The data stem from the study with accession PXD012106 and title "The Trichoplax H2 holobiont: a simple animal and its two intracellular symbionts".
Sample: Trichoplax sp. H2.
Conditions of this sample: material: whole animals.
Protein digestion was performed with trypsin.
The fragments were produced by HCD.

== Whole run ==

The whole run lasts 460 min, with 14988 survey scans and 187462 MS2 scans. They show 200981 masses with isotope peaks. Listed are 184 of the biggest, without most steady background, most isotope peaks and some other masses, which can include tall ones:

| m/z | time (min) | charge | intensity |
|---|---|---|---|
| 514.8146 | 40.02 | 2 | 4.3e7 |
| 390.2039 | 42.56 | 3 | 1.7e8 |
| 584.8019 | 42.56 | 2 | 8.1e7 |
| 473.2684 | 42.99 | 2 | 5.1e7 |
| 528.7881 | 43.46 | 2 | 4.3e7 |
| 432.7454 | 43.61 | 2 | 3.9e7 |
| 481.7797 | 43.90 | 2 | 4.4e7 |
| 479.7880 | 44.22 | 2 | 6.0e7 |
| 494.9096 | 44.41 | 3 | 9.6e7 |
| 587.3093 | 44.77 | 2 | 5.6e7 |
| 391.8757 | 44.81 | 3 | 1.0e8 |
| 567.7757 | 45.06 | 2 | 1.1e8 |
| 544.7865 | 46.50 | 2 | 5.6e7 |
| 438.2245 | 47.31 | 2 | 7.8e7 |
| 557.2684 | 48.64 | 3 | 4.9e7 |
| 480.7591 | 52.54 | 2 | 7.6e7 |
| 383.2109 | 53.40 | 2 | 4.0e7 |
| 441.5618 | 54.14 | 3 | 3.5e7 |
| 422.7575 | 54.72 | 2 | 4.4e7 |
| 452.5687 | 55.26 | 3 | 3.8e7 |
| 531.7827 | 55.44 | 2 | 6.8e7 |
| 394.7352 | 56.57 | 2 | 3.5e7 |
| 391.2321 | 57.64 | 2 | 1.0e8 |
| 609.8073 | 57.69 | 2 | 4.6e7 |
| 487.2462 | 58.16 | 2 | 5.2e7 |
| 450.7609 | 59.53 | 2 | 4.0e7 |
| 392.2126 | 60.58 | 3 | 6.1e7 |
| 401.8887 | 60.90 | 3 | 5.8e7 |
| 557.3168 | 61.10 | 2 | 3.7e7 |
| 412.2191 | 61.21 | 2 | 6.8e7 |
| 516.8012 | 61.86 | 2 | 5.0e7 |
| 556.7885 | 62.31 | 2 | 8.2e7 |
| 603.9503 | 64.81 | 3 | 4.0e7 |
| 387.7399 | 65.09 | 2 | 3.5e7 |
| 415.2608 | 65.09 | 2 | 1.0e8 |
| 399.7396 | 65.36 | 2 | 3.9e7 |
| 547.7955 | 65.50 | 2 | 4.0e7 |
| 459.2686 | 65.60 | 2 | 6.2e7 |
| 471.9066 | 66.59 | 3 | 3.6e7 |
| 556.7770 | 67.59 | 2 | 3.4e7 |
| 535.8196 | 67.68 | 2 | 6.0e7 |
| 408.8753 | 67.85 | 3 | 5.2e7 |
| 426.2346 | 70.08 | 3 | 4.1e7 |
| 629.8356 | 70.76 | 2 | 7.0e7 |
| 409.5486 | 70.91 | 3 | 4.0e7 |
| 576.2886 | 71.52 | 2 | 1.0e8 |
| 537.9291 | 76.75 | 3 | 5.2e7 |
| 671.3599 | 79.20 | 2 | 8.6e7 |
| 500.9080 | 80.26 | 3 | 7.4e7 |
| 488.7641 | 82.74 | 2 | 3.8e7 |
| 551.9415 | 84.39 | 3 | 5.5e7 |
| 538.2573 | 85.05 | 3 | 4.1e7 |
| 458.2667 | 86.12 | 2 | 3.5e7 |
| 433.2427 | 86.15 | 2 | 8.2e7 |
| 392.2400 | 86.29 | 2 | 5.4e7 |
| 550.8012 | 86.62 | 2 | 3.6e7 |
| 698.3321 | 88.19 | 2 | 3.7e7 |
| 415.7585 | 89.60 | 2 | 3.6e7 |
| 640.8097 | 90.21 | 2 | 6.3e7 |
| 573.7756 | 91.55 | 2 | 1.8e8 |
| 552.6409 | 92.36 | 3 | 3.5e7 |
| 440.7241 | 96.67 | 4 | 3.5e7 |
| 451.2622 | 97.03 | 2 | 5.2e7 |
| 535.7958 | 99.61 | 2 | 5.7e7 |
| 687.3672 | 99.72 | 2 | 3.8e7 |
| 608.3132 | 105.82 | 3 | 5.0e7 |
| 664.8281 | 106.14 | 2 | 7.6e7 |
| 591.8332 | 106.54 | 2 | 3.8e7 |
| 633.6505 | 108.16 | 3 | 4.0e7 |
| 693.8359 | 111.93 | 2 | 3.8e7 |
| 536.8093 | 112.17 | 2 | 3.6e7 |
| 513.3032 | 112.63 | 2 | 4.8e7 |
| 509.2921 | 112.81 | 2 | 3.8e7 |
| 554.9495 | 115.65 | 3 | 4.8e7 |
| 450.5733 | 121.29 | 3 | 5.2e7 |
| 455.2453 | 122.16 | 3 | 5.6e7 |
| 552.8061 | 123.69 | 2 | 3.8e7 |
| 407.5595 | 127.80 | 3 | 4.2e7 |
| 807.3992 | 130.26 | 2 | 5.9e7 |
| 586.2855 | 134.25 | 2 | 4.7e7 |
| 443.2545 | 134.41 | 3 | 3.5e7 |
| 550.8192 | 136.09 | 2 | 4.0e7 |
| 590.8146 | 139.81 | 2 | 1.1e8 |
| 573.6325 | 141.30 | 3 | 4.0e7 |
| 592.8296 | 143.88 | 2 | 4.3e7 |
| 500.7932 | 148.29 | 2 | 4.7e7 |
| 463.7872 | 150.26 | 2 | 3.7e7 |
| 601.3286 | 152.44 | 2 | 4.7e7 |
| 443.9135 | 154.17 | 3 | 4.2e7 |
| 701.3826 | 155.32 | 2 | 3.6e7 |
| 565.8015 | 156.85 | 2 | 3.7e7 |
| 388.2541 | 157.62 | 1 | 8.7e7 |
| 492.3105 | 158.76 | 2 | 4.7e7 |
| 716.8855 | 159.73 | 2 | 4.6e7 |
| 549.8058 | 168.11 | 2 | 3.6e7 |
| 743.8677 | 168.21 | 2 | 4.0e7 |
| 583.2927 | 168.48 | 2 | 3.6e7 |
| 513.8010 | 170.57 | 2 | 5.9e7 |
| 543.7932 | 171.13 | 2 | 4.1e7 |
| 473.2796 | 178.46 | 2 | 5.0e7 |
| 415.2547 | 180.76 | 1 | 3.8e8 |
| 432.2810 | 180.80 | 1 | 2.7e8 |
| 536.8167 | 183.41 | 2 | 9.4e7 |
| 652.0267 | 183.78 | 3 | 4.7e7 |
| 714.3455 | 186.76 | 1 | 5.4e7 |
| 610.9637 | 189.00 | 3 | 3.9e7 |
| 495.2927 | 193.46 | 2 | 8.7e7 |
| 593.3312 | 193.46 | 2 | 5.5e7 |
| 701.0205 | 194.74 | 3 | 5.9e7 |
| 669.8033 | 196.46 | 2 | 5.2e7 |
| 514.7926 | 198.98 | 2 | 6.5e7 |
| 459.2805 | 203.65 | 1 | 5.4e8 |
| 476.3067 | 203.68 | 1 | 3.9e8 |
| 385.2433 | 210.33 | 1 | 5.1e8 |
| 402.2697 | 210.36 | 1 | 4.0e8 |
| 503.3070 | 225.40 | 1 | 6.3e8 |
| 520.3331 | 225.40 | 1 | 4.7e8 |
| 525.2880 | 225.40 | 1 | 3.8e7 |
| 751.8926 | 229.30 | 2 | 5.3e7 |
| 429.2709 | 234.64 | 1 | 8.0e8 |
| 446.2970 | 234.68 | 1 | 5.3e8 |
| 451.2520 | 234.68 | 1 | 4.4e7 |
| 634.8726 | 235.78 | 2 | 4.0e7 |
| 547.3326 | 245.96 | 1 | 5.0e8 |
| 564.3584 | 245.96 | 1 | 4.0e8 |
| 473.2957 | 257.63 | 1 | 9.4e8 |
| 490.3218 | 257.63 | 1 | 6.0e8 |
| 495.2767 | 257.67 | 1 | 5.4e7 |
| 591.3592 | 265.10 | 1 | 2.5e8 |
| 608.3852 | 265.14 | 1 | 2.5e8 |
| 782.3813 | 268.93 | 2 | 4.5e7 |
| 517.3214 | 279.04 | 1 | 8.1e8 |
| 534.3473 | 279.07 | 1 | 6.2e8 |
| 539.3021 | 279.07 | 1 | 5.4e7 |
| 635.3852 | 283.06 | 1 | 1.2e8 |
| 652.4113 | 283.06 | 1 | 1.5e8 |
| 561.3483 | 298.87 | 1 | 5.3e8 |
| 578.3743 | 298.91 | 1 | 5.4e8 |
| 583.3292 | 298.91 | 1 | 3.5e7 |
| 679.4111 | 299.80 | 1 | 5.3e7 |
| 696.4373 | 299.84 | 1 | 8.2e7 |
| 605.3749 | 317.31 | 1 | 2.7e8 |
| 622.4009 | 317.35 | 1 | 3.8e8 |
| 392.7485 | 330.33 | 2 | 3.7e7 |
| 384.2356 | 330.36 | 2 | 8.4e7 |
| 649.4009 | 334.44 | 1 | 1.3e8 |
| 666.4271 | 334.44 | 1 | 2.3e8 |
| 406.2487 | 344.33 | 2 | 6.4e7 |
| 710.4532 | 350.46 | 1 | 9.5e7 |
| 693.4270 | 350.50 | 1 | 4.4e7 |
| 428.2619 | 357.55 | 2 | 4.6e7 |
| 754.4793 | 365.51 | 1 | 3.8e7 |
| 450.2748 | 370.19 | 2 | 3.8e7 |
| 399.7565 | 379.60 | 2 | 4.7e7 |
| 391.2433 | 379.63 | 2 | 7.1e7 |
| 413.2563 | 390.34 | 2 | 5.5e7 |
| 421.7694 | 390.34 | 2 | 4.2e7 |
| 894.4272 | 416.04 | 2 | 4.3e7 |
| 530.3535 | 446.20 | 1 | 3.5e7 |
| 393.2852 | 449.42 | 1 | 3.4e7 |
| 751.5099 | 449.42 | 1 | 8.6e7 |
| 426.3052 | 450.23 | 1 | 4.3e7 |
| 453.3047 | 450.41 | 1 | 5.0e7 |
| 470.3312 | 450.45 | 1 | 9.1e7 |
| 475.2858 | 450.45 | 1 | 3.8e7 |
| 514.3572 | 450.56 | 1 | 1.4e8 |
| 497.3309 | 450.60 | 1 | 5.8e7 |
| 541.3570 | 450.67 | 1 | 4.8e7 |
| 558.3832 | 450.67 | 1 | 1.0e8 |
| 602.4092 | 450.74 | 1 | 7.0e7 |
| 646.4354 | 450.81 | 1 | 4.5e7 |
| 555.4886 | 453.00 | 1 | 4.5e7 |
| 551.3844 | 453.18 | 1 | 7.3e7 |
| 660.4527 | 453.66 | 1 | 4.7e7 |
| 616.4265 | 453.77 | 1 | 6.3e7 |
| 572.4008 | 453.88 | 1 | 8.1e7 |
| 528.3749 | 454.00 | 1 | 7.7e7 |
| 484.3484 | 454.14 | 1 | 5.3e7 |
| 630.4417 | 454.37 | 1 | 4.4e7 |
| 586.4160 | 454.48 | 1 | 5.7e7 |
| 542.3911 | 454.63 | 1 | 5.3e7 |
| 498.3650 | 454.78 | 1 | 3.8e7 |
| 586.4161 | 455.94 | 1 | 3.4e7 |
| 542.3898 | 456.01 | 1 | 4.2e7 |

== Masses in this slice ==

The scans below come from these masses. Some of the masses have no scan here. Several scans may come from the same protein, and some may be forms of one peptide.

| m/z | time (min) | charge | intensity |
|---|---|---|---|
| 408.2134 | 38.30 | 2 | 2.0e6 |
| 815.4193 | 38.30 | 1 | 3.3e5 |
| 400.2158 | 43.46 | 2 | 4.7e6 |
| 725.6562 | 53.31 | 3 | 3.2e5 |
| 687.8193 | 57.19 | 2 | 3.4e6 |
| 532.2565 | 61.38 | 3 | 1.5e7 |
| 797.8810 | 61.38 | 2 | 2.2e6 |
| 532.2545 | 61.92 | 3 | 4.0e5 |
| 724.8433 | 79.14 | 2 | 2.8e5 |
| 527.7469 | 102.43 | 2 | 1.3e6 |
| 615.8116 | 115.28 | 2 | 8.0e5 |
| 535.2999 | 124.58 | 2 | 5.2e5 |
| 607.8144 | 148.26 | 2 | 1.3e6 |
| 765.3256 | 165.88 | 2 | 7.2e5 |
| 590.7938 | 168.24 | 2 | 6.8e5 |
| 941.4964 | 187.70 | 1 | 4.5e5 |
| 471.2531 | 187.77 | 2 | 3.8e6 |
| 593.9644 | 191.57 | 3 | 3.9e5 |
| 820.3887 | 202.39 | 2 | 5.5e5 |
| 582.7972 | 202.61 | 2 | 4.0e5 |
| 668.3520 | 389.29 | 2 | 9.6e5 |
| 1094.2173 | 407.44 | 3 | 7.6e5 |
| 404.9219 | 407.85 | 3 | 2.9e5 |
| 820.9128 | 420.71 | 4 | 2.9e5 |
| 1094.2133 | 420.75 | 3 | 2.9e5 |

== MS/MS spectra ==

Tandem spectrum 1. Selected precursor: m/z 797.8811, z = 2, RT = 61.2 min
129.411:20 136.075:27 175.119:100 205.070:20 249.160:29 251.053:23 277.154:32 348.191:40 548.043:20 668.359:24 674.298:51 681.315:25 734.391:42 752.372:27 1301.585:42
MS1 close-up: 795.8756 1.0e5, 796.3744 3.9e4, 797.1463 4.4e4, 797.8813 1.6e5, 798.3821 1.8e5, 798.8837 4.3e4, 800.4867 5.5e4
Match: IYAC(+57.02)VASRPGQC(+57.02)GR (confidence 0.90)
Explained peaks:
136.075 imm Y
175.119 y1
249.160 a2
277.154 b2
348.191 b3
674.298 y6
1301.585 y12-17

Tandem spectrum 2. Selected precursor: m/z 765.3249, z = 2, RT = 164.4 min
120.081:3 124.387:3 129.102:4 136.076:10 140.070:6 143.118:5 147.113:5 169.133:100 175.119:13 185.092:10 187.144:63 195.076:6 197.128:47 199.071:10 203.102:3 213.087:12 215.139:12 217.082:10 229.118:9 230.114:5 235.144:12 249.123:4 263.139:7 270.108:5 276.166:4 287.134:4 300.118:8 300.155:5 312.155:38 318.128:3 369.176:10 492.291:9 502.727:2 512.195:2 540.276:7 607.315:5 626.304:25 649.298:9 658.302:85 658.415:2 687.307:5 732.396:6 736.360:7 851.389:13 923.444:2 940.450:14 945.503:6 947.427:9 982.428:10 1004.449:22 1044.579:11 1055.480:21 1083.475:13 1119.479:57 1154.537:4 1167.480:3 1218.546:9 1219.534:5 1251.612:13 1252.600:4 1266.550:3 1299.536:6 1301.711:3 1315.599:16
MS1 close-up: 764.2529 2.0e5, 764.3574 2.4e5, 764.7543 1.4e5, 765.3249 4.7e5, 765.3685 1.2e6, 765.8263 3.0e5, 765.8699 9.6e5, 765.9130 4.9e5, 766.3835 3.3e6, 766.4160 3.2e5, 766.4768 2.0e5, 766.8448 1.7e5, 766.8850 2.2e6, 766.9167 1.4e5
Match: ETSETMDEDGFLR (confidence 0.90)
Explained peaks:
120.081 imm F
175.119 y1
203.102 a2
213.087 b2-18
300.118 b3-18
318.128 b3
492.291 y4
607.315 y5
736.360 y6
851.389 y7
982.428 y8
1083.475 y9
1299.536 y11
Further peaks fit a co-eluting peptide: TQGSIVNVSSVNGLR/2 at m/z 765.91, with b2 230.114, b3 287.134, y7 732.396, y9 945.503, y10 1044.579, y13 1301.711

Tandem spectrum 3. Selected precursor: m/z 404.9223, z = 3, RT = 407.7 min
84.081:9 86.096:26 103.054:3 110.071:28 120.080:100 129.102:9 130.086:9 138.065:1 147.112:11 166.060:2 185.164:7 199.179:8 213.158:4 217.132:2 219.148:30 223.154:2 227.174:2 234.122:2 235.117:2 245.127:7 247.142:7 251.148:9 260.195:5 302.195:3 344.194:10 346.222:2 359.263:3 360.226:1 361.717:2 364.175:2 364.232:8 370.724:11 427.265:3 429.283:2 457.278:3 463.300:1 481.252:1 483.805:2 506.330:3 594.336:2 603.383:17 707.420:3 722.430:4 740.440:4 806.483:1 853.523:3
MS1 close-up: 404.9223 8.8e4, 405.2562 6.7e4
Match: FVILHPFVIK (confidence 0.99)
Explained peaks:
84.081 imm K-17
86.096 imm L/I
110.071 imm H
120.080 imm F
129.102 y1-18
130.086 y1-17
147.112 y1
185.164 int(VI-28)
199.179 int(IL-28)
213.158 int(VI)
217.132 int(PF-28)
219.148 a2
223.154 int(LH-28)
227.174 int(IL)
235.117 int(HP)
245.127 int(PF)
247.142 b2
251.148 int(LH)
260.195 y2
302.195 y5^2
344.194 int(PFV)
359.263 y3
360.226 b3
364.232 int(ILH)
370.724 y6^2
427.265 y7^2
457.278 int(PFVI)
463.300 int(VILH)
481.252 int(HPFV)
483.805 y8^2
506.330 y4
603.383 y5
707.420 b6
740.440 y6
853.523 y7

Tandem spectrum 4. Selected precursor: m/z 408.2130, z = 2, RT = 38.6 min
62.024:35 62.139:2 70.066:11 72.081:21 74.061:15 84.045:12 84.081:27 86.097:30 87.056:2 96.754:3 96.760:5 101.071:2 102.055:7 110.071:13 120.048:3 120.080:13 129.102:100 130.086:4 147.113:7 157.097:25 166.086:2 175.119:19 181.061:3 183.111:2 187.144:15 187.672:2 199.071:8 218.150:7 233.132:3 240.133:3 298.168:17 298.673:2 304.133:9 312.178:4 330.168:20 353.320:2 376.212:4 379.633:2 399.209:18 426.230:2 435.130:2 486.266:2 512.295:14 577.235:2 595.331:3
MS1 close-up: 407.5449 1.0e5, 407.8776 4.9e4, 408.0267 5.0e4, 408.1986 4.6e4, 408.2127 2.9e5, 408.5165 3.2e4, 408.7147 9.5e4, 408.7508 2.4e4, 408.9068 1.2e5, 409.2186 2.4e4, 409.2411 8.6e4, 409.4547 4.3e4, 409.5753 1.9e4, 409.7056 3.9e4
Match: GVM(+15.99)LSHR (confidence 0.99)
Explained peaks:
72.081 imm V
86.097 imm L/I
110.071 imm H
129.102 a2
157.097 b2
175.119 y1
240.133 b3-64
298.168 y5-64^2
304.133 b3
312.178 y2
330.168 y5^2
376.212 precursor-64^2
399.209 y3
512.295 y4
595.331 y5-64

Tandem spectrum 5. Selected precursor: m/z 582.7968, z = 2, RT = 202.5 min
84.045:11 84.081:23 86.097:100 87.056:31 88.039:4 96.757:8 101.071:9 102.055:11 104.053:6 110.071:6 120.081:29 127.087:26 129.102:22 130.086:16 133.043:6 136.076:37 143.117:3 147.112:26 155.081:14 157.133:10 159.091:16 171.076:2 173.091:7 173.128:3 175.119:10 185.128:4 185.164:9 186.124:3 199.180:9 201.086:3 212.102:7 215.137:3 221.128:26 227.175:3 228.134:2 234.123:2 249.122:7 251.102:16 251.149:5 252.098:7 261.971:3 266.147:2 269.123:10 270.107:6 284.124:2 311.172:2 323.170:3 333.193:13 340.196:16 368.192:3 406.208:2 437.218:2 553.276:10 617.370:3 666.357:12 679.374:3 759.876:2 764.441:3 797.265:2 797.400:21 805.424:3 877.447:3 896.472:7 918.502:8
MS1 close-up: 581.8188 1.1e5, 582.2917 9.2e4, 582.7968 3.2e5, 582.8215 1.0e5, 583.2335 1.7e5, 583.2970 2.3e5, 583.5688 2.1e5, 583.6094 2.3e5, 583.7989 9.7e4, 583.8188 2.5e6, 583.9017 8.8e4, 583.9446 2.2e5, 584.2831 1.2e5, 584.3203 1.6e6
Match: GPNVMLGYWK (confidence 0.99)
Explained peaks:
84.081 imm K-17
86.097 imm L/I
87.056 imm N
104.053 imm M
127.087 a2
129.102 y1-18
130.086 y1-17
136.076 imm Y
147.112 y1
155.081 b2
159.091 imm W
212.102 int(PN)
252.098 b3-17
269.123 b3
311.172 int(PNV)
333.193 y2
340.196 a4
368.192 b4
553.276 y4
666.357 y5
797.400 y6
896.472 y7

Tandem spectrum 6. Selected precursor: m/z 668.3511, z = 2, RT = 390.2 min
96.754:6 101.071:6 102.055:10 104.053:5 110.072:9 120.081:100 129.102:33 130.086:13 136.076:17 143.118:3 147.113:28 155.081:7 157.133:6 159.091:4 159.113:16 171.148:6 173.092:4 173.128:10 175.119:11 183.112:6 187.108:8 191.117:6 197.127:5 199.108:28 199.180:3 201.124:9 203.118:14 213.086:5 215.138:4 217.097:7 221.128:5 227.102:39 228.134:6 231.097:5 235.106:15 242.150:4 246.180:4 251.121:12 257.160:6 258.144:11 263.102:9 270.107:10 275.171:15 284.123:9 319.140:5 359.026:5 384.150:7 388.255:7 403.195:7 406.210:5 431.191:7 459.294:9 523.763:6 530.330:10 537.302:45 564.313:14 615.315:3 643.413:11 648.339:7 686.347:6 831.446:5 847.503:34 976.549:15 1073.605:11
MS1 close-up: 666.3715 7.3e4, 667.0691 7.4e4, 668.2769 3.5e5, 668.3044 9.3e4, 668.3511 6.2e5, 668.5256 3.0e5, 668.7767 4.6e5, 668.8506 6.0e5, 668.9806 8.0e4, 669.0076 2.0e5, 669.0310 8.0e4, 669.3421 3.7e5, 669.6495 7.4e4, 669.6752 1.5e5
Match: FDPEGFLAAIQK (confidence 0.99)
Explained peaks:
101.071 imm Q
102.055 imm E
120.081 imm F
129.102 y1-18
130.086 y1-17
147.113 y1
199.108 int(PE-28)
213.086 int(DP)
227.102 int(PE)
235.106 a2
242.150 int(IQ)
257.160 y2-18
258.144 y2-17
263.102 b2
275.171 y2
284.123 int(PEG)
388.255 y3
431.191 int(PEGF)
459.294 y4
530.330 y5
537.302 y10^2
615.315 int(PEGFLA)
643.413 y6
847.503 y8
976.549 y9
1073.605 y10

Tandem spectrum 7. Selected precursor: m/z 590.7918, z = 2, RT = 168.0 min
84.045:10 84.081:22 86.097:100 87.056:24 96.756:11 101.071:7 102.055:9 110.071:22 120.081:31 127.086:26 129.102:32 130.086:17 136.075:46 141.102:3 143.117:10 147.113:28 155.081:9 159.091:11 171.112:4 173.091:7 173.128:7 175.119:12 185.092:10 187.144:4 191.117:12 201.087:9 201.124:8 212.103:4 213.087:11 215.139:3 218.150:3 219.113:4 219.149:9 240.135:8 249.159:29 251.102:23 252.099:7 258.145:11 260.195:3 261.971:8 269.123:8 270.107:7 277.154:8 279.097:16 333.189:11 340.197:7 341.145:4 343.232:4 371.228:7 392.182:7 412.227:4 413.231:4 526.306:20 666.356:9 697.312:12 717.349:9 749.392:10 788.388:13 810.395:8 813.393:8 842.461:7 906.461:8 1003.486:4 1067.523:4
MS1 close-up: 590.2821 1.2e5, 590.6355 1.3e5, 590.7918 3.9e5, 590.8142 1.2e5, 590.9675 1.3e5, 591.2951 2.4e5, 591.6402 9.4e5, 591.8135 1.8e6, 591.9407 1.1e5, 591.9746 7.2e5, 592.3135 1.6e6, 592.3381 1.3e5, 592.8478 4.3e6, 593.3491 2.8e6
Relative to scan 5, the neutral mass is about 15.99 Da heavier. Shared peaks include that scan's b2, b3, y1, y2 and y5. Moved by the same mass: that scan's y6 to 813.393.
Match: GPNVM(+15.99)LGYWK (confidence 0.98)
Explained peaks:
84.081 imm K-17
86.097 imm L/I
87.056 imm N
127.086 a2
129.102 y1-18
130.086 y1-17
136.075 imm Y
147.113 y1
155.081 b2
159.091 imm W
252.099 b3-17
269.123 b3
333.189 y2
666.356 y5
749.392 y6-64
813.393 y6

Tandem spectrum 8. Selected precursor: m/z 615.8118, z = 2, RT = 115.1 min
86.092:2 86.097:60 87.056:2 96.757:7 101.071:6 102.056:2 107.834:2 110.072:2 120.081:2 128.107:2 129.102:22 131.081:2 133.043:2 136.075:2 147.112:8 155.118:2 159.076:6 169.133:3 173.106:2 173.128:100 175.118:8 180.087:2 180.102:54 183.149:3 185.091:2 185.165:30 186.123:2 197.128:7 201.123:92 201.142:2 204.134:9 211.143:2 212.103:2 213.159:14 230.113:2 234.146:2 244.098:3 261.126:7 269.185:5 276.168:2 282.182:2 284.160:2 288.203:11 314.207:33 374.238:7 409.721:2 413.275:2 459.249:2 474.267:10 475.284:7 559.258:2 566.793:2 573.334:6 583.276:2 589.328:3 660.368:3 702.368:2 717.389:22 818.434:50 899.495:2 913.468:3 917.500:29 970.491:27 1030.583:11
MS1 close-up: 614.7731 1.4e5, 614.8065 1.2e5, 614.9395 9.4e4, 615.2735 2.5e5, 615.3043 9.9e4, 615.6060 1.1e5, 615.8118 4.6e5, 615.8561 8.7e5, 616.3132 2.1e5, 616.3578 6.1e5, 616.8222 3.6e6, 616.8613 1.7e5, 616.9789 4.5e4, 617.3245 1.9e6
Match: LM(+15.99)GPNEVGELR (confidence 0.99)
Explained peaks:
86.097 imm L/I
87.056 imm N
102.056 imm E
175.118 y1
197.128 b2-64
261.126 b2
288.203 y2
474.267 y4
573.334 y5
702.368 y6
913.468 y8
970.491 y9

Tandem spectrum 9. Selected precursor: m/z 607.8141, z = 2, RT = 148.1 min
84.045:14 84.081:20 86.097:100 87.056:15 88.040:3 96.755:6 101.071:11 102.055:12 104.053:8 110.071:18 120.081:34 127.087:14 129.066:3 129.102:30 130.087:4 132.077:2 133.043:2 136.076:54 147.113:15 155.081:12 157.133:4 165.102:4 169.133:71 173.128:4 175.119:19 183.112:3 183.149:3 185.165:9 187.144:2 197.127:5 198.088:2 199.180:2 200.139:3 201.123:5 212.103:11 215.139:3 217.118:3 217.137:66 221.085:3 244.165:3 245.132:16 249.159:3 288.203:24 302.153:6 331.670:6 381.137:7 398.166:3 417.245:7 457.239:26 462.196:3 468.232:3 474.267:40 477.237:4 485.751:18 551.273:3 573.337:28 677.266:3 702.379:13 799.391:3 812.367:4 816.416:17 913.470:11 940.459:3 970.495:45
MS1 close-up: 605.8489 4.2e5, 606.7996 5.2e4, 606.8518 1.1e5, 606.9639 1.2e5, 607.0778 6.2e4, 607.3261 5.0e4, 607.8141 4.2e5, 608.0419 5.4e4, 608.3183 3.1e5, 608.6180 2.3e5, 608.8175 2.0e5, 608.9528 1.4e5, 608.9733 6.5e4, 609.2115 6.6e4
Relative to scan 8, the neutral mass is about 16.00 Da lighter. Shared peaks include that scan's y1, y2, y4, y5, y6, y8 and y9. Moved by the same mass: that scan's b2 to 245.132.
Match: LMGPNEVGELR (confidence 0.99)
Explained peaks:
84.045 imm E-18
86.097 imm L/I
87.056 imm N
102.055 imm E
104.053 imm M
127.087 int(GP-28)
155.081 int(GP)
175.119 y1
212.103 int(PN)
217.137 a2
245.132 b2
288.203 y2
302.153 b3
398.166 int(GPNE)
417.245 y3
457.239 y8^2
474.267 y4
477.237 y9-17^2
485.751 y9^2
551.273 y10^2
573.337 y5
702.379 y6
799.391 y7-17
816.416 y7
913.470 y8
970.495 y9

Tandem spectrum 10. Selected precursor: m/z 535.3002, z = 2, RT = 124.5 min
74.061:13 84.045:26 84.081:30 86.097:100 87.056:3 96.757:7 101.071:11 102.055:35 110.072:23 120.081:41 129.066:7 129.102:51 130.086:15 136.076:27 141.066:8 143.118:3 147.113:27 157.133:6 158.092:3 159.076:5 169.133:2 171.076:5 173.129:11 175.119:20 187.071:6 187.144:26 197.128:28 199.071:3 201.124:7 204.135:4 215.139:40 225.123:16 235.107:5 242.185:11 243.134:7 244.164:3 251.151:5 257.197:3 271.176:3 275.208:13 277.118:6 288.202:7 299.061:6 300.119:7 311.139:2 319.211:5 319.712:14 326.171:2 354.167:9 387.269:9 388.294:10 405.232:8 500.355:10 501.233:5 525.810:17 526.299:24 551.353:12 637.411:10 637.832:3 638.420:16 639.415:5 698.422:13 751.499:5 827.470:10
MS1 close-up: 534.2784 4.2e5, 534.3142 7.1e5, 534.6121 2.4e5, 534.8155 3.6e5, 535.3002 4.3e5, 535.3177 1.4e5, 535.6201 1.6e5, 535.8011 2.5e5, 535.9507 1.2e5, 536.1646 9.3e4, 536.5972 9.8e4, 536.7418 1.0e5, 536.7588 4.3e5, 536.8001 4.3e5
Match: ELEFYLKK (confidence 0.99)
Explained peaks:
84.045 imm E-18
84.081 imm K-17
86.097 imm L/I
102.055 a1
120.081 imm F
129.102 y1-18
130.086 y1-17
136.076 imm Y
147.113 y1
215.139 a2
225.123 b2-18
242.185 int(LK)
243.134 b2
257.197 y2-18
275.208 y2
277.118 int(EF)
311.139 int(FY)
354.167 b3-18
388.294 y3
405.232 y6-18^2
501.233 b4-18
526.299 precursor-18^2
551.353 y4
698.422 y5
827.470 y6

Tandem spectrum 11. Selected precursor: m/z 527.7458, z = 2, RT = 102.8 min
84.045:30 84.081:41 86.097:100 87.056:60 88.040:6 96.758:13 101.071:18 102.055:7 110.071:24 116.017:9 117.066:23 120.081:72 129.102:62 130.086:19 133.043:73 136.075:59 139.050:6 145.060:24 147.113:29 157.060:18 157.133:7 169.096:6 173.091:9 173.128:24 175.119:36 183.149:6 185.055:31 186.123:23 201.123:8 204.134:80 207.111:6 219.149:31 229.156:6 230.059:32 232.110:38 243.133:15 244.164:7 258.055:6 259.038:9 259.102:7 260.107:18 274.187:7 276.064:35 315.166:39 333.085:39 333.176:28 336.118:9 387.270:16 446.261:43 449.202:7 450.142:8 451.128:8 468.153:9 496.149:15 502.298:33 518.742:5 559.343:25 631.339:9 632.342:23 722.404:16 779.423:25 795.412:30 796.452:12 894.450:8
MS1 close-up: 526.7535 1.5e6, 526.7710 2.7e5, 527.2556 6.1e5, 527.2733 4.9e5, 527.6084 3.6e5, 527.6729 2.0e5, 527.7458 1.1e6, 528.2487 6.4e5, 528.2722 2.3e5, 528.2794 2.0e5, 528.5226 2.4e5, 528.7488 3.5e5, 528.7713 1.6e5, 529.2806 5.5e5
Match: C(+57.02)DGYILEGK (confidence 0.99)
Explained peaks:
84.045 imm E-18
84.081 imm K-17
86.097 imm L/I
88.040 imm D
102.055 imm E
129.102 y1-18
130.086 y1-17
133.043 a1
136.075 imm Y
147.113 y1
186.123 y2-18
204.134 y2
243.133 int(LE)
258.055 b2-18
276.064 b2
315.166 y3-18
333.085 b3
333.176 y3
336.118 int(DGY)
446.261 y4
449.202 int(DGYI)
468.153 a4
496.149 b4
518.742 precursor-18^2
559.343 y5
722.404 y6
779.423 y7
894.450 y8
Further peaks fit a co-eluting peptide: SGNYEDLVR/2 at m/z 526.75, with b2 145.060, y1 175.119, b3 259.102, y2 274.187, y3 387.270, y4 502.298, y5 631.339

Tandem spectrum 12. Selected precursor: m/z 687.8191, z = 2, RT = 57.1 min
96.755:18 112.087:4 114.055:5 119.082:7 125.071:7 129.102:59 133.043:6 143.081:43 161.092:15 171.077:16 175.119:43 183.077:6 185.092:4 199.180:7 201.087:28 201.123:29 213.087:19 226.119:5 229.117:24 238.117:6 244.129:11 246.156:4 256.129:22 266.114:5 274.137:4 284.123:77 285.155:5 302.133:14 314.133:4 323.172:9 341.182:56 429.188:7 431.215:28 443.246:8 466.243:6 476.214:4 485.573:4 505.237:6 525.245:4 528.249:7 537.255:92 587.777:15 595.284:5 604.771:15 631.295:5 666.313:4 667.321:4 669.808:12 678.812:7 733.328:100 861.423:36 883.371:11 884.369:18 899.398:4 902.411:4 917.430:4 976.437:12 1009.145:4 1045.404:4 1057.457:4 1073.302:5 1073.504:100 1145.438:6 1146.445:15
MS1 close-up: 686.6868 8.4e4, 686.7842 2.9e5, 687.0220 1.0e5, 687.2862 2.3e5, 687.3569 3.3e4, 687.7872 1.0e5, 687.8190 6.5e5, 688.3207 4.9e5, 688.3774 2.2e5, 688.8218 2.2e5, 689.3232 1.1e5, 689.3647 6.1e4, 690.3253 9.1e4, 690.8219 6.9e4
Match: unknown

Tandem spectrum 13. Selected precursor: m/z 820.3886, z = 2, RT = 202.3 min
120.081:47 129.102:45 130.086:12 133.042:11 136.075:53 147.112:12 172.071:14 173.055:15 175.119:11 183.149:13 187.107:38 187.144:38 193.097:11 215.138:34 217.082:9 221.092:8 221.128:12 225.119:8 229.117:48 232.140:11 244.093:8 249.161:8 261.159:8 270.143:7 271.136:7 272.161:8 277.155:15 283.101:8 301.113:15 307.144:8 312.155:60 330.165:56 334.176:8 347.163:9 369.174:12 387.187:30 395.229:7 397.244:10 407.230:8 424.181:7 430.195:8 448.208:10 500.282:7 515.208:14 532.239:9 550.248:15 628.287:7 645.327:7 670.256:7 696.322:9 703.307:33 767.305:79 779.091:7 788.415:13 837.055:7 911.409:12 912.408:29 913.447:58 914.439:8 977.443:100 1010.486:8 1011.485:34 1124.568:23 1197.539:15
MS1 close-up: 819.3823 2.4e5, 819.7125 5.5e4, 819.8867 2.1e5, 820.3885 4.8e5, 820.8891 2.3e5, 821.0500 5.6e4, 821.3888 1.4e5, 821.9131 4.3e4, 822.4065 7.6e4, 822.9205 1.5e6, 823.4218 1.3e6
Match: IDTIGYPLPSM(+15.99)EC(+57.02)K (confidence 0.99)
Explained peaks:
129.102 y1-18
130.086 y1-17
133.042 imm C(cam)
136.075 imm Y
147.112 y1
229.117 b2
272.161 int(TIG)
307.144 y2
312.155 b3-18
330.165 b3
334.176 int(IGY)
387.187 int(DTIG)
395.229 int(PLPS)
645.327 b6-18
670.256 y5
703.307 y6-64
767.305 y6
913.447 y8-64
977.443 y8
1197.539 y10

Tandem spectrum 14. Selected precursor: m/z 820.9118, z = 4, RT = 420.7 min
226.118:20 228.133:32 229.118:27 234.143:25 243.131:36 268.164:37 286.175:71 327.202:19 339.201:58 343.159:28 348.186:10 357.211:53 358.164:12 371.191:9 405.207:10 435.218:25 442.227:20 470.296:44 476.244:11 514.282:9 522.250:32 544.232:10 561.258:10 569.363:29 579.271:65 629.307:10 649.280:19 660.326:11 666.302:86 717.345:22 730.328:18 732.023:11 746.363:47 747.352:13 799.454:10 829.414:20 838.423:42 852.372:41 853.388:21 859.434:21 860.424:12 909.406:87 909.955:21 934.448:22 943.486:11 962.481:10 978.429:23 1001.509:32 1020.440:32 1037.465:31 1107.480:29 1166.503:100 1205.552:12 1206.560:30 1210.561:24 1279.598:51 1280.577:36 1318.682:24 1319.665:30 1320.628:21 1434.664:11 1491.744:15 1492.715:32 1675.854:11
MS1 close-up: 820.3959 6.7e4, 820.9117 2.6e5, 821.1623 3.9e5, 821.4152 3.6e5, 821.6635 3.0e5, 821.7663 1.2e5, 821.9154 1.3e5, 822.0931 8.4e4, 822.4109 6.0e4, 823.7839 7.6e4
Match: AITALVETFKEDLEDINVIEQGWSGSSNKS (confidence 0.99)
Explained peaks:
228.133 int(IN)
229.118 int(VE)
234.143 y2
243.131 int(LE)
268.164 b3-18
286.175 b3
327.202 int(INV)
339.201 b4-18
343.159 int(DIN)
348.186 y3
357.211 b4
371.191 int(IEQ)
435.218 y4
442.227 int(DINV)
470.296 b5
522.250 y5
561.258 y6-18
569.363 b6
579.271 y6
649.280 y7-17
666.302 y7
799.454 b8
829.414 b15-18^2
838.423 b15^2
909.406 y9
1001.509 b18^2
1020.440 y10-17
1037.465 y10
1166.503 y11
1279.598 y12
1318.682 b12

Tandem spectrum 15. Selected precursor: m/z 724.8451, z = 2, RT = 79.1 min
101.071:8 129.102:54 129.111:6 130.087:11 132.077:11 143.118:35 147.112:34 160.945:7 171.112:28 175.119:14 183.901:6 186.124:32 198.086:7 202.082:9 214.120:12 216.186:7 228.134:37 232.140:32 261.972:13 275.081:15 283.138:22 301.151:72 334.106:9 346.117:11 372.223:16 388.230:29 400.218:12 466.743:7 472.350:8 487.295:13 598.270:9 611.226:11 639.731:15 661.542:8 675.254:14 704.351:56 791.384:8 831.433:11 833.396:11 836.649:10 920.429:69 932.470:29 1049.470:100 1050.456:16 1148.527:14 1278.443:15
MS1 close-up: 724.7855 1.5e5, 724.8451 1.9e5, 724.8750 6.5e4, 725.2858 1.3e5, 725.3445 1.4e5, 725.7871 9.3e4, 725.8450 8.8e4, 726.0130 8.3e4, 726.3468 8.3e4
Match: VSNVESEGC(+57.02)VGVGR (confidence 0.99)
Explained peaks:
175.119 y1
186.124 int(NV-28)
202.082 int(SN)
214.120 int(NV)
232.140 y2
283.138 b3-18
301.151 b3
372.223 a4
388.230 y4
400.218 b4
487.295 y5
704.351 y7
833.396 y8
920.429 y9
1049.470 y10
1148.527 y11

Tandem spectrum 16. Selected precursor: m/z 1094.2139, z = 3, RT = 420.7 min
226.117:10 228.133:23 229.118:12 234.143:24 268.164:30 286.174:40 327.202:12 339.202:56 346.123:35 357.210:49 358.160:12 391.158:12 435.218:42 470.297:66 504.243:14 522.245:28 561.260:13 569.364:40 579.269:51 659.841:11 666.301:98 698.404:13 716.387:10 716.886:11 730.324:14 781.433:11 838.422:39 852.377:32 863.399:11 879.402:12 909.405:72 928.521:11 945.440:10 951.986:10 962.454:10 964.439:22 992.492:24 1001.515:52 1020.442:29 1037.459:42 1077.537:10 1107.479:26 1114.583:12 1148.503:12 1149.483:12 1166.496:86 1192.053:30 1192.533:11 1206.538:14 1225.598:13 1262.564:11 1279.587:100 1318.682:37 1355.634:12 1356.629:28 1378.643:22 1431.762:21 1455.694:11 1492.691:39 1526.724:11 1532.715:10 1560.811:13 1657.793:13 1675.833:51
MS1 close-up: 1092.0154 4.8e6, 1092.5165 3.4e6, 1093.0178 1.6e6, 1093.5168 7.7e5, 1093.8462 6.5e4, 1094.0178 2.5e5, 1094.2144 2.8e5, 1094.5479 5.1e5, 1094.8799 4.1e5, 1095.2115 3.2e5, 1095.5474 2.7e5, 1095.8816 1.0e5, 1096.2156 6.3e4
The same neutral mass as scan 14, at another charge and at about the same time. Recurring here: that scan's y4, y5, y6, y7, y9, y10, y11 and y12.
Match: AITALVETFKEDLEDINVIEQGWSGSSNKS (confidence 0.99)
Explained peaks:
228.133 int(IN)
229.118 int(VE)
234.143 y2
268.164 b3-18
286.174 b3
327.202 int(INV)
339.202 b4-18
357.210 b4
358.160 int(EDL)
435.218 y4
470.297 b5
504.243 y5-18
522.245 y5
561.260 y6-18
569.364 b6
579.269 y6
659.841 b12^2
666.301 y7
698.404 b7
716.387 b13^2
716.886 b13^2 isotope
781.433 b8-18
838.422 b15^2
852.377 y8
909.405 y9
928.521 b9-18
951.986 b17^2
1001.515 b18^2
1020.442 y10-17
1037.459 y10
1148.503 y11-18
1149.483 y11-17
1166.496 y11
1262.564 y12-17
1279.587 y12
1318.682 b12
1356.629 y24^2
1378.643 y13
1431.762 b13
1492.691 y14
1560.811 b14
1675.833 b15

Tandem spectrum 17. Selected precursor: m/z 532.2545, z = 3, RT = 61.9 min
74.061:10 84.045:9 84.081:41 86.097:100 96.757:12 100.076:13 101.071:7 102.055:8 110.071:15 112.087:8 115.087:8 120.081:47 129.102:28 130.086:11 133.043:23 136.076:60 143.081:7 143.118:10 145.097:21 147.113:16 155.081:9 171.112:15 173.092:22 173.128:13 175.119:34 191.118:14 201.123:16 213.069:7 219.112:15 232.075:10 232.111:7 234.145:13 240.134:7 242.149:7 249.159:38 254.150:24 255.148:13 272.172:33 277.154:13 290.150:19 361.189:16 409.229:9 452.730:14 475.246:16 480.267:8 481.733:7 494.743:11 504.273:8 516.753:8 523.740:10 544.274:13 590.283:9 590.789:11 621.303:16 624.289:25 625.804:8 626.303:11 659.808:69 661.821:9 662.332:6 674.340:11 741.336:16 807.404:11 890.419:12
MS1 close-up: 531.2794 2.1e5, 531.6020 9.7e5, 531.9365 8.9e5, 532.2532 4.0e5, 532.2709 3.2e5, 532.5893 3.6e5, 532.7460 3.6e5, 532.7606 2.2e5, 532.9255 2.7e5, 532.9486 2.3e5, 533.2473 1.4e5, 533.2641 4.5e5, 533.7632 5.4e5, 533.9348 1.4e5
Match: IYAC(+57.02)VASRPGQC(+57.02)GR (confidence 0.90)
Explained peaks:
84.045 imm Q-17
86.097 imm L/I
101.071 imm Q
112.087 imm R-17
133.043 imm C(cam)
136.076 imm Y
175.119 y1
249.159 a2
277.154 b2
494.743 y9^2
544.274 y10^2
624.289 y11^2
659.808 y12^2
741.336 y13^2

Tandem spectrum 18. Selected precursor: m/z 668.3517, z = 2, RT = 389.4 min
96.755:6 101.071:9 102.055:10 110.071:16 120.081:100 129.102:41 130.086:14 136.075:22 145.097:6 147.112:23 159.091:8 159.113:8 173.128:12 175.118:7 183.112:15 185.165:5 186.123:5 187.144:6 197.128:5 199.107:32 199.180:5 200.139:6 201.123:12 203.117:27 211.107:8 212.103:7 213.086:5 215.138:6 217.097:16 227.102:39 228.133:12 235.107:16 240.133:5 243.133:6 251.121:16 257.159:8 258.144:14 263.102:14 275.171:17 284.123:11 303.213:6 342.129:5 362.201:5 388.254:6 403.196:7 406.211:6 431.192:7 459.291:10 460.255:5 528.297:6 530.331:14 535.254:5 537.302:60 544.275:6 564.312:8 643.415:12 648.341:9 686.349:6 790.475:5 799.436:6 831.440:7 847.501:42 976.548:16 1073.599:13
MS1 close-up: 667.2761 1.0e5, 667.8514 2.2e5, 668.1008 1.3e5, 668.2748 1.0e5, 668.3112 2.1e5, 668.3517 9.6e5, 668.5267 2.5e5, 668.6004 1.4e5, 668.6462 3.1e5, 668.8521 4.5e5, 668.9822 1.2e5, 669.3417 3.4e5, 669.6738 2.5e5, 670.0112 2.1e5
Same precursor as scan 6. The peaks in common include that scan's y3, y4, y5, y6, y8, y9, y10 and y10^2.
Match: FDPEGFLAAIQK (confidence 0.99)
Explained peaks:
101.071 imm Q
102.055 imm E
120.081 imm F
129.102 y1-18
130.086 y1-17
147.112 y1
199.107 int(PE-28)
213.086 int(DP)
227.102 int(PE)
235.107 a2
257.159 y2-18
258.144 y2-17
263.102 b2
275.171 y2
284.123 int(PEG)
342.129 int(DPE)
388.254 y3
431.192 int(PEGF)
459.291 y4
528.297 y10-18^2
530.331 y5
537.302 y10^2
544.275 int(PEGFL)
643.415 y6
790.475 y7
847.501 y8
976.548 y9
1073.599 y10

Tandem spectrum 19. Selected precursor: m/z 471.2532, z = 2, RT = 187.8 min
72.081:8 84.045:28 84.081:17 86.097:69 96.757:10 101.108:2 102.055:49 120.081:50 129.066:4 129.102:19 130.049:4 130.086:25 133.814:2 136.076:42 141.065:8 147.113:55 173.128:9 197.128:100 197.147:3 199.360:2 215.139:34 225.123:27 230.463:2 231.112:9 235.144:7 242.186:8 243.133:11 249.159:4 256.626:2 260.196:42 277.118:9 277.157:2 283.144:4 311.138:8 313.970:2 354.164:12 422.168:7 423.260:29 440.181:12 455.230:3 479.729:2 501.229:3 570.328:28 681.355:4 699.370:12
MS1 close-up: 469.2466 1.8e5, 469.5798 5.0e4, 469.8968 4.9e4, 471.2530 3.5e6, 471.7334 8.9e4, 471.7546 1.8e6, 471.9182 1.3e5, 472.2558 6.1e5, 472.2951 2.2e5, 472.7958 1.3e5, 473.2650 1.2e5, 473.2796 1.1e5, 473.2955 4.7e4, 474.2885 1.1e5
Relative to scan 10, the neutral mass is about 128.09 Da lighter. Shared peaks include that scan's b2 and y1. Shifted by that mass: that scan's y3 to 260.196 (y2 here), y4 to 423.260 (y3 here), y5 to 570.328 (y4 here), y6 to 699.370 (y5 here).
Match: ELEFYLK (confidence 0.99)
Explained peaks:
84.045 imm E-18
84.081 imm K-17
86.097 imm L/I
101.108 imm K
102.055 a1
120.081 imm F
129.102 y1-18
130.086 y1-17
136.076 imm Y
147.113 y1
215.139 a2
225.123 b2-18
242.186 y2-18
243.133 b2
260.196 y2
277.118 int(EF)
277.157 y4-17^2
283.144 int(FY-28)
311.138 int(FY)
354.164 b3-18
422.168 int(EFY-18)
423.260 y3
440.181 int(EFY)
501.229 b4-18
570.328 y4
681.355 y5-18
699.370 y5

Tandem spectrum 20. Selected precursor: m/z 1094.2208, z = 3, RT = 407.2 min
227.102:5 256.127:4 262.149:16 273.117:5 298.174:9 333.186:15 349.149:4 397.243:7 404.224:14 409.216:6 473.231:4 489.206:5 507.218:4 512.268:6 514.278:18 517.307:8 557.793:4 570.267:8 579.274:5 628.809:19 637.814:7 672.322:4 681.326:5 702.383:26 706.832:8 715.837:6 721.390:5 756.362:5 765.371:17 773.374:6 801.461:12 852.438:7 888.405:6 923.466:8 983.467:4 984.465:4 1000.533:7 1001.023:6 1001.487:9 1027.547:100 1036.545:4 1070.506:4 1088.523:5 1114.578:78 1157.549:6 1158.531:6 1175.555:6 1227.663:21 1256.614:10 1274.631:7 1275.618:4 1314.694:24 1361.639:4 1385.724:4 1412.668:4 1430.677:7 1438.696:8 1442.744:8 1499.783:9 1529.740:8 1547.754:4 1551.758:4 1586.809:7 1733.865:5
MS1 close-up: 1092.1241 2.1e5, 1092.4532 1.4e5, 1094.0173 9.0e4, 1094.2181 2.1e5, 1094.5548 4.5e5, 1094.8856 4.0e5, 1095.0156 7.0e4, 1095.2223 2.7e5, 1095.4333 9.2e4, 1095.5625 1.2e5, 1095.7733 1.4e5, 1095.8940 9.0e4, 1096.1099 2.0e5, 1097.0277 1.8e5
Match: SPLVDNFDLSSVSSVFSGGASLSPEVGQLAASR (confidence 0.99)
Explained peaks:
227.102 int(PE)
262.149 y2
273.117 int(SGGA)
298.174 b3
333.186 y3
349.149 int(FSGG)
397.243 b4
404.224 y4
512.268 b5
514.278 y10^2
517.307 y5
557.793 y11^2
702.383 y7
773.374 b7
801.461 y8
888.405 b8
983.467 b9-18
984.465 b9-17
1001.487 b9
1027.547 y10
1070.506 b10-18
1088.523 b10
1114.578 y11
1157.549 b11-18
1158.531 b11-17
1175.555 b11
1227.663 y12
1256.614 b12-18
1274.631 b12
1314.694 y13
1361.639 b13
1385.724 y14
1430.677 b14-18
1442.744 y15
1499.783 y16
1529.740 b15-18
1547.754 b15
1586.809 y17
1733.865 y18
Further peaks fit a co-eluting peptide: FSTGDQIDDTALAMQALFSR/2 at m/z 1094.02, with y3 409.216, y6 721.390, y7 852.438, y8 923.466, y13 1438.696

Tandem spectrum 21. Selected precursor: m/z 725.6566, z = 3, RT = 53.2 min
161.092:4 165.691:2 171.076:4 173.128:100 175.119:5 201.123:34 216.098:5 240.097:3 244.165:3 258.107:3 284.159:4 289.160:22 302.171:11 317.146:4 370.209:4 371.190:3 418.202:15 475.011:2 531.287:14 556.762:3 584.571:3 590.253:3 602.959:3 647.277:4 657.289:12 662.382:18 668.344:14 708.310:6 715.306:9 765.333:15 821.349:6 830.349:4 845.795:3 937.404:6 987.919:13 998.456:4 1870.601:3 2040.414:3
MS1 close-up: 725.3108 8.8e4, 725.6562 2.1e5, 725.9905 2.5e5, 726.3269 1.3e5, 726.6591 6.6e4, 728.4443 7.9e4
Match: SITSQETDSNNSNEHLENR (confidence 0.99)
Explained peaks:
173.128 a2
175.119 y1
201.123 b2
216.098 int(SQ)
240.097 int(QE-18)
258.107 int(QE)
284.159 b3-18
289.160 y2
302.171 b3
317.146 int(TSQ)
371.190 b4-18
418.202 y3
531.287 y4
556.762 y9^2
657.289 y11^2
668.344 y5
765.333 y13^2
821.349 y14-17^2
937.404 y16^2
987.919 y17^2
998.456 y8

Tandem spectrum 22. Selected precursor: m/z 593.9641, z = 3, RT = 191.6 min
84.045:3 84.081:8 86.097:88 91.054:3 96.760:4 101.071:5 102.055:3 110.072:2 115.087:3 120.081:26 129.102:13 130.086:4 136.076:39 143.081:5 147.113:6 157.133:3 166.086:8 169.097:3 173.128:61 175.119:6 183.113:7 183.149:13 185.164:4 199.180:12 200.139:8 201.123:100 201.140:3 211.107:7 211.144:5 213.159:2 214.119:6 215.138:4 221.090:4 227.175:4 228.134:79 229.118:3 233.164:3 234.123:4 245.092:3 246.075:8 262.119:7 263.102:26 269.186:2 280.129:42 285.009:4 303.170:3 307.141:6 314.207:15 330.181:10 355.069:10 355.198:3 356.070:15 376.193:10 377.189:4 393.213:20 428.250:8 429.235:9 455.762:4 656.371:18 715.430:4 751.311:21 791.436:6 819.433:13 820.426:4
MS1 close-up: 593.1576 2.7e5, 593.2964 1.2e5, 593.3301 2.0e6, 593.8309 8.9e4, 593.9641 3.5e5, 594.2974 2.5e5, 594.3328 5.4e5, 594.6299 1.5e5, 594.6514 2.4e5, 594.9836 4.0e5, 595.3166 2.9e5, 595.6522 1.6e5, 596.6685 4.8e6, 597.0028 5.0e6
Match: RIDTIGYPLPSMEC(+57.02)K (confidence 0.90)
Explained peaks:
84.045 imm E-18
84.081 imm K-17
86.097 imm L/I
102.055 imm E
129.102 y1-18
130.086 y1-17
136.076 imm Y
147.113 y1
307.141 y2
656.371 b6
751.311 y6
791.436 a7
819.433 b7

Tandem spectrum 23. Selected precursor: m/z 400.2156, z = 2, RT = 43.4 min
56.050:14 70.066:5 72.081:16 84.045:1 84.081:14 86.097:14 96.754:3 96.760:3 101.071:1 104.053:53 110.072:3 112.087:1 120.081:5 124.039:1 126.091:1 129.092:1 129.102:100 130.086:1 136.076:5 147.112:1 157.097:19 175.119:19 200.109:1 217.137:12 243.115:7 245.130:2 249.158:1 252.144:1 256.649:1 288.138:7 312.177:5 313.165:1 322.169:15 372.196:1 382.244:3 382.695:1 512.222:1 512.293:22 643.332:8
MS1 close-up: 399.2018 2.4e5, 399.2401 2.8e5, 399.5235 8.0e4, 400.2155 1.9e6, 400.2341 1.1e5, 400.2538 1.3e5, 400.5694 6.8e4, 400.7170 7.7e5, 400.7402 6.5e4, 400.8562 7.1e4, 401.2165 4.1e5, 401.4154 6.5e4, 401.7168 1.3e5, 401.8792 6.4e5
Compared with scan 4, the neutral mass is about 15.99 Da lighter. The peaks in common include scan 4's b2, y1, y2 and y4. Moved by the same mass, divided by the ion's charge: that scan's b3 to 288.138, y5^2 to 322.169.
Match: GVMLSHR (confidence 0.80)
Explained peaks:
72.081 imm V
86.097 imm L/I
104.053 imm M
110.072 imm H
112.087 imm R-17
129.102 a2
157.097 b2
175.119 y1
217.137 int(ML-28)
245.130 int(ML)
256.649 y4^2
288.138 b3
312.177 y2
322.169 y5^2
512.293 y4
643.332 y5

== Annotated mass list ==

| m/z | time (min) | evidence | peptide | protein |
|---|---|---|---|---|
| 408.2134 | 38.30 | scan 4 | GVM(+15.99)LSHR | 4-coumarate--CoA ligase (B3S1W0) |
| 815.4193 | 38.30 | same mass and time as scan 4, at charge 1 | GVM(+15.99)LSHR | 4-coumarate--CoA ligase (B3S1W0) |
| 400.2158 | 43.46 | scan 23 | GVMLSHR (uncertain) | 4-coumarate--CoA ligase (B3S1W0), if the peptide is right |
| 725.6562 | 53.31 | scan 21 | SITSQETDSNNSNEHLENR | CID domain-containing protein (B3S7Z7) |
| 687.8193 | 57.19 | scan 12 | not assigned | - |
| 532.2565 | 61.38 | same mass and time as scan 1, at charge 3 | IYAC(+57.02)VASRPGQC(+57.02)GR | 40S ribosomal protein S8 (B3SA16) |
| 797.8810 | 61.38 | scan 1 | IYAC(+57.02)VASRPGQC(+57.02)GR | 40S ribosomal protein S8 (B3SA16) |
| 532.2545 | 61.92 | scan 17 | IYAC(+57.02)VASRPGQC(+57.02)GR | 40S ribosomal protein S8 (B3SA16) |
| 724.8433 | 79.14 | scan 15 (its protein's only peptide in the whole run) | VSNVESEGC(+57.02)VGVGR | TauD/TfdA-like domain-containing protein (B3S3X1) (rests on one peptide) |
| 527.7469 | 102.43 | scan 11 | C(+57.02)DGYILEGK | 40S ribosomal protein S8 (B3SA16) |
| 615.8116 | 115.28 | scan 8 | LM(+15.99)GPNEVGELR | 4-coumarate--CoA ligase (B3S1W0) |
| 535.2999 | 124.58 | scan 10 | ELEFYLKK | 40S ribosomal protein S8 (B3SA16) |
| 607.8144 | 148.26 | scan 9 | LMGPNEVGELR | 4-coumarate--CoA ligase (B3S1W0) |
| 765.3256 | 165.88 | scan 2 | ETSETMDEDGFLR | 4-coumarate--CoA ligase (B3S1W0) |
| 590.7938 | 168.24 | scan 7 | GPNVM(+15.99)LGYWK | 4-coumarate--CoA ligase (B3S1W0) |
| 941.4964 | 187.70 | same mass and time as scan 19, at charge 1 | ELEFYLK | 40S ribosomal protein S8 (B3SA16) |
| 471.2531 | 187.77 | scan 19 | ELEFYLK | 40S ribosomal protein S8 (B3SA16) |
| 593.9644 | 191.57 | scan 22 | RIDTIGYPLPSMEC(+57.02)K | 4-coumarate--CoA ligase (B3S1W0) |
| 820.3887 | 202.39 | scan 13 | IDTIGYPLPSM(+15.99)EC(+57.02)K | 4-coumarate--CoA ligase (B3S1W0) |
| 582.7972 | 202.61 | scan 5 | GPNVMLGYWK | 4-coumarate--CoA ligase (B3S1W0) |
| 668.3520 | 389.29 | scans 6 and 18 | FDPEGFLAAIQK | 4-coumarate--CoA ligase (B3S1W0) |
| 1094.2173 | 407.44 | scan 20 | SPLVDNFDLSSVSSVFSGGASLSPEVGQLAASR | 4-coumarate--CoA ligase (B3S1W0) |
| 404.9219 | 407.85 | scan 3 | FVILHPFVIK | 4-coumarate--CoA ligase (B3S1W0) |
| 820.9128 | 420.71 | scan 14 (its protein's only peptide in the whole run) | AITALVETFKEDLEDINVIEQGWSGSSNKS | Nucleoporin Nup54 alpha-helical domain-containing protein (B3S7B0) (rests on one peptide) |
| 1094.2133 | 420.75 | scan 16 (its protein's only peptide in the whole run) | AITALVETFKEDLEDINVIEQGWSGSSNKS | Nucleoporin Nup54 alpha-helical domain-containing protein (B3S7B0) (rests on one peptide) |

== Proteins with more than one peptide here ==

- Scans 1, 10, 11, 17 and 19: 4 peptides of 40S ribosomal protein S8 (TRIADDRAFT_32098, B3SA16, Trichoplax adhaerens). These scans cover residues 173-203 of its 210 residues.
- Scans 2, 3, 4, 5, 6, 7, 8, 9, 13, 18, 20 and 22: 9 peptides of 4-coumarate--CoA ligase (TRIADDRAFT_37979, B3S1W0, Trichoplax adhaerens). These scans cover residues 70-79, 142-148, 205-216, 235-267, 294-308, 317-327, 330-339 and 343-355 of its 478 residues. Scan 23 may belong here too.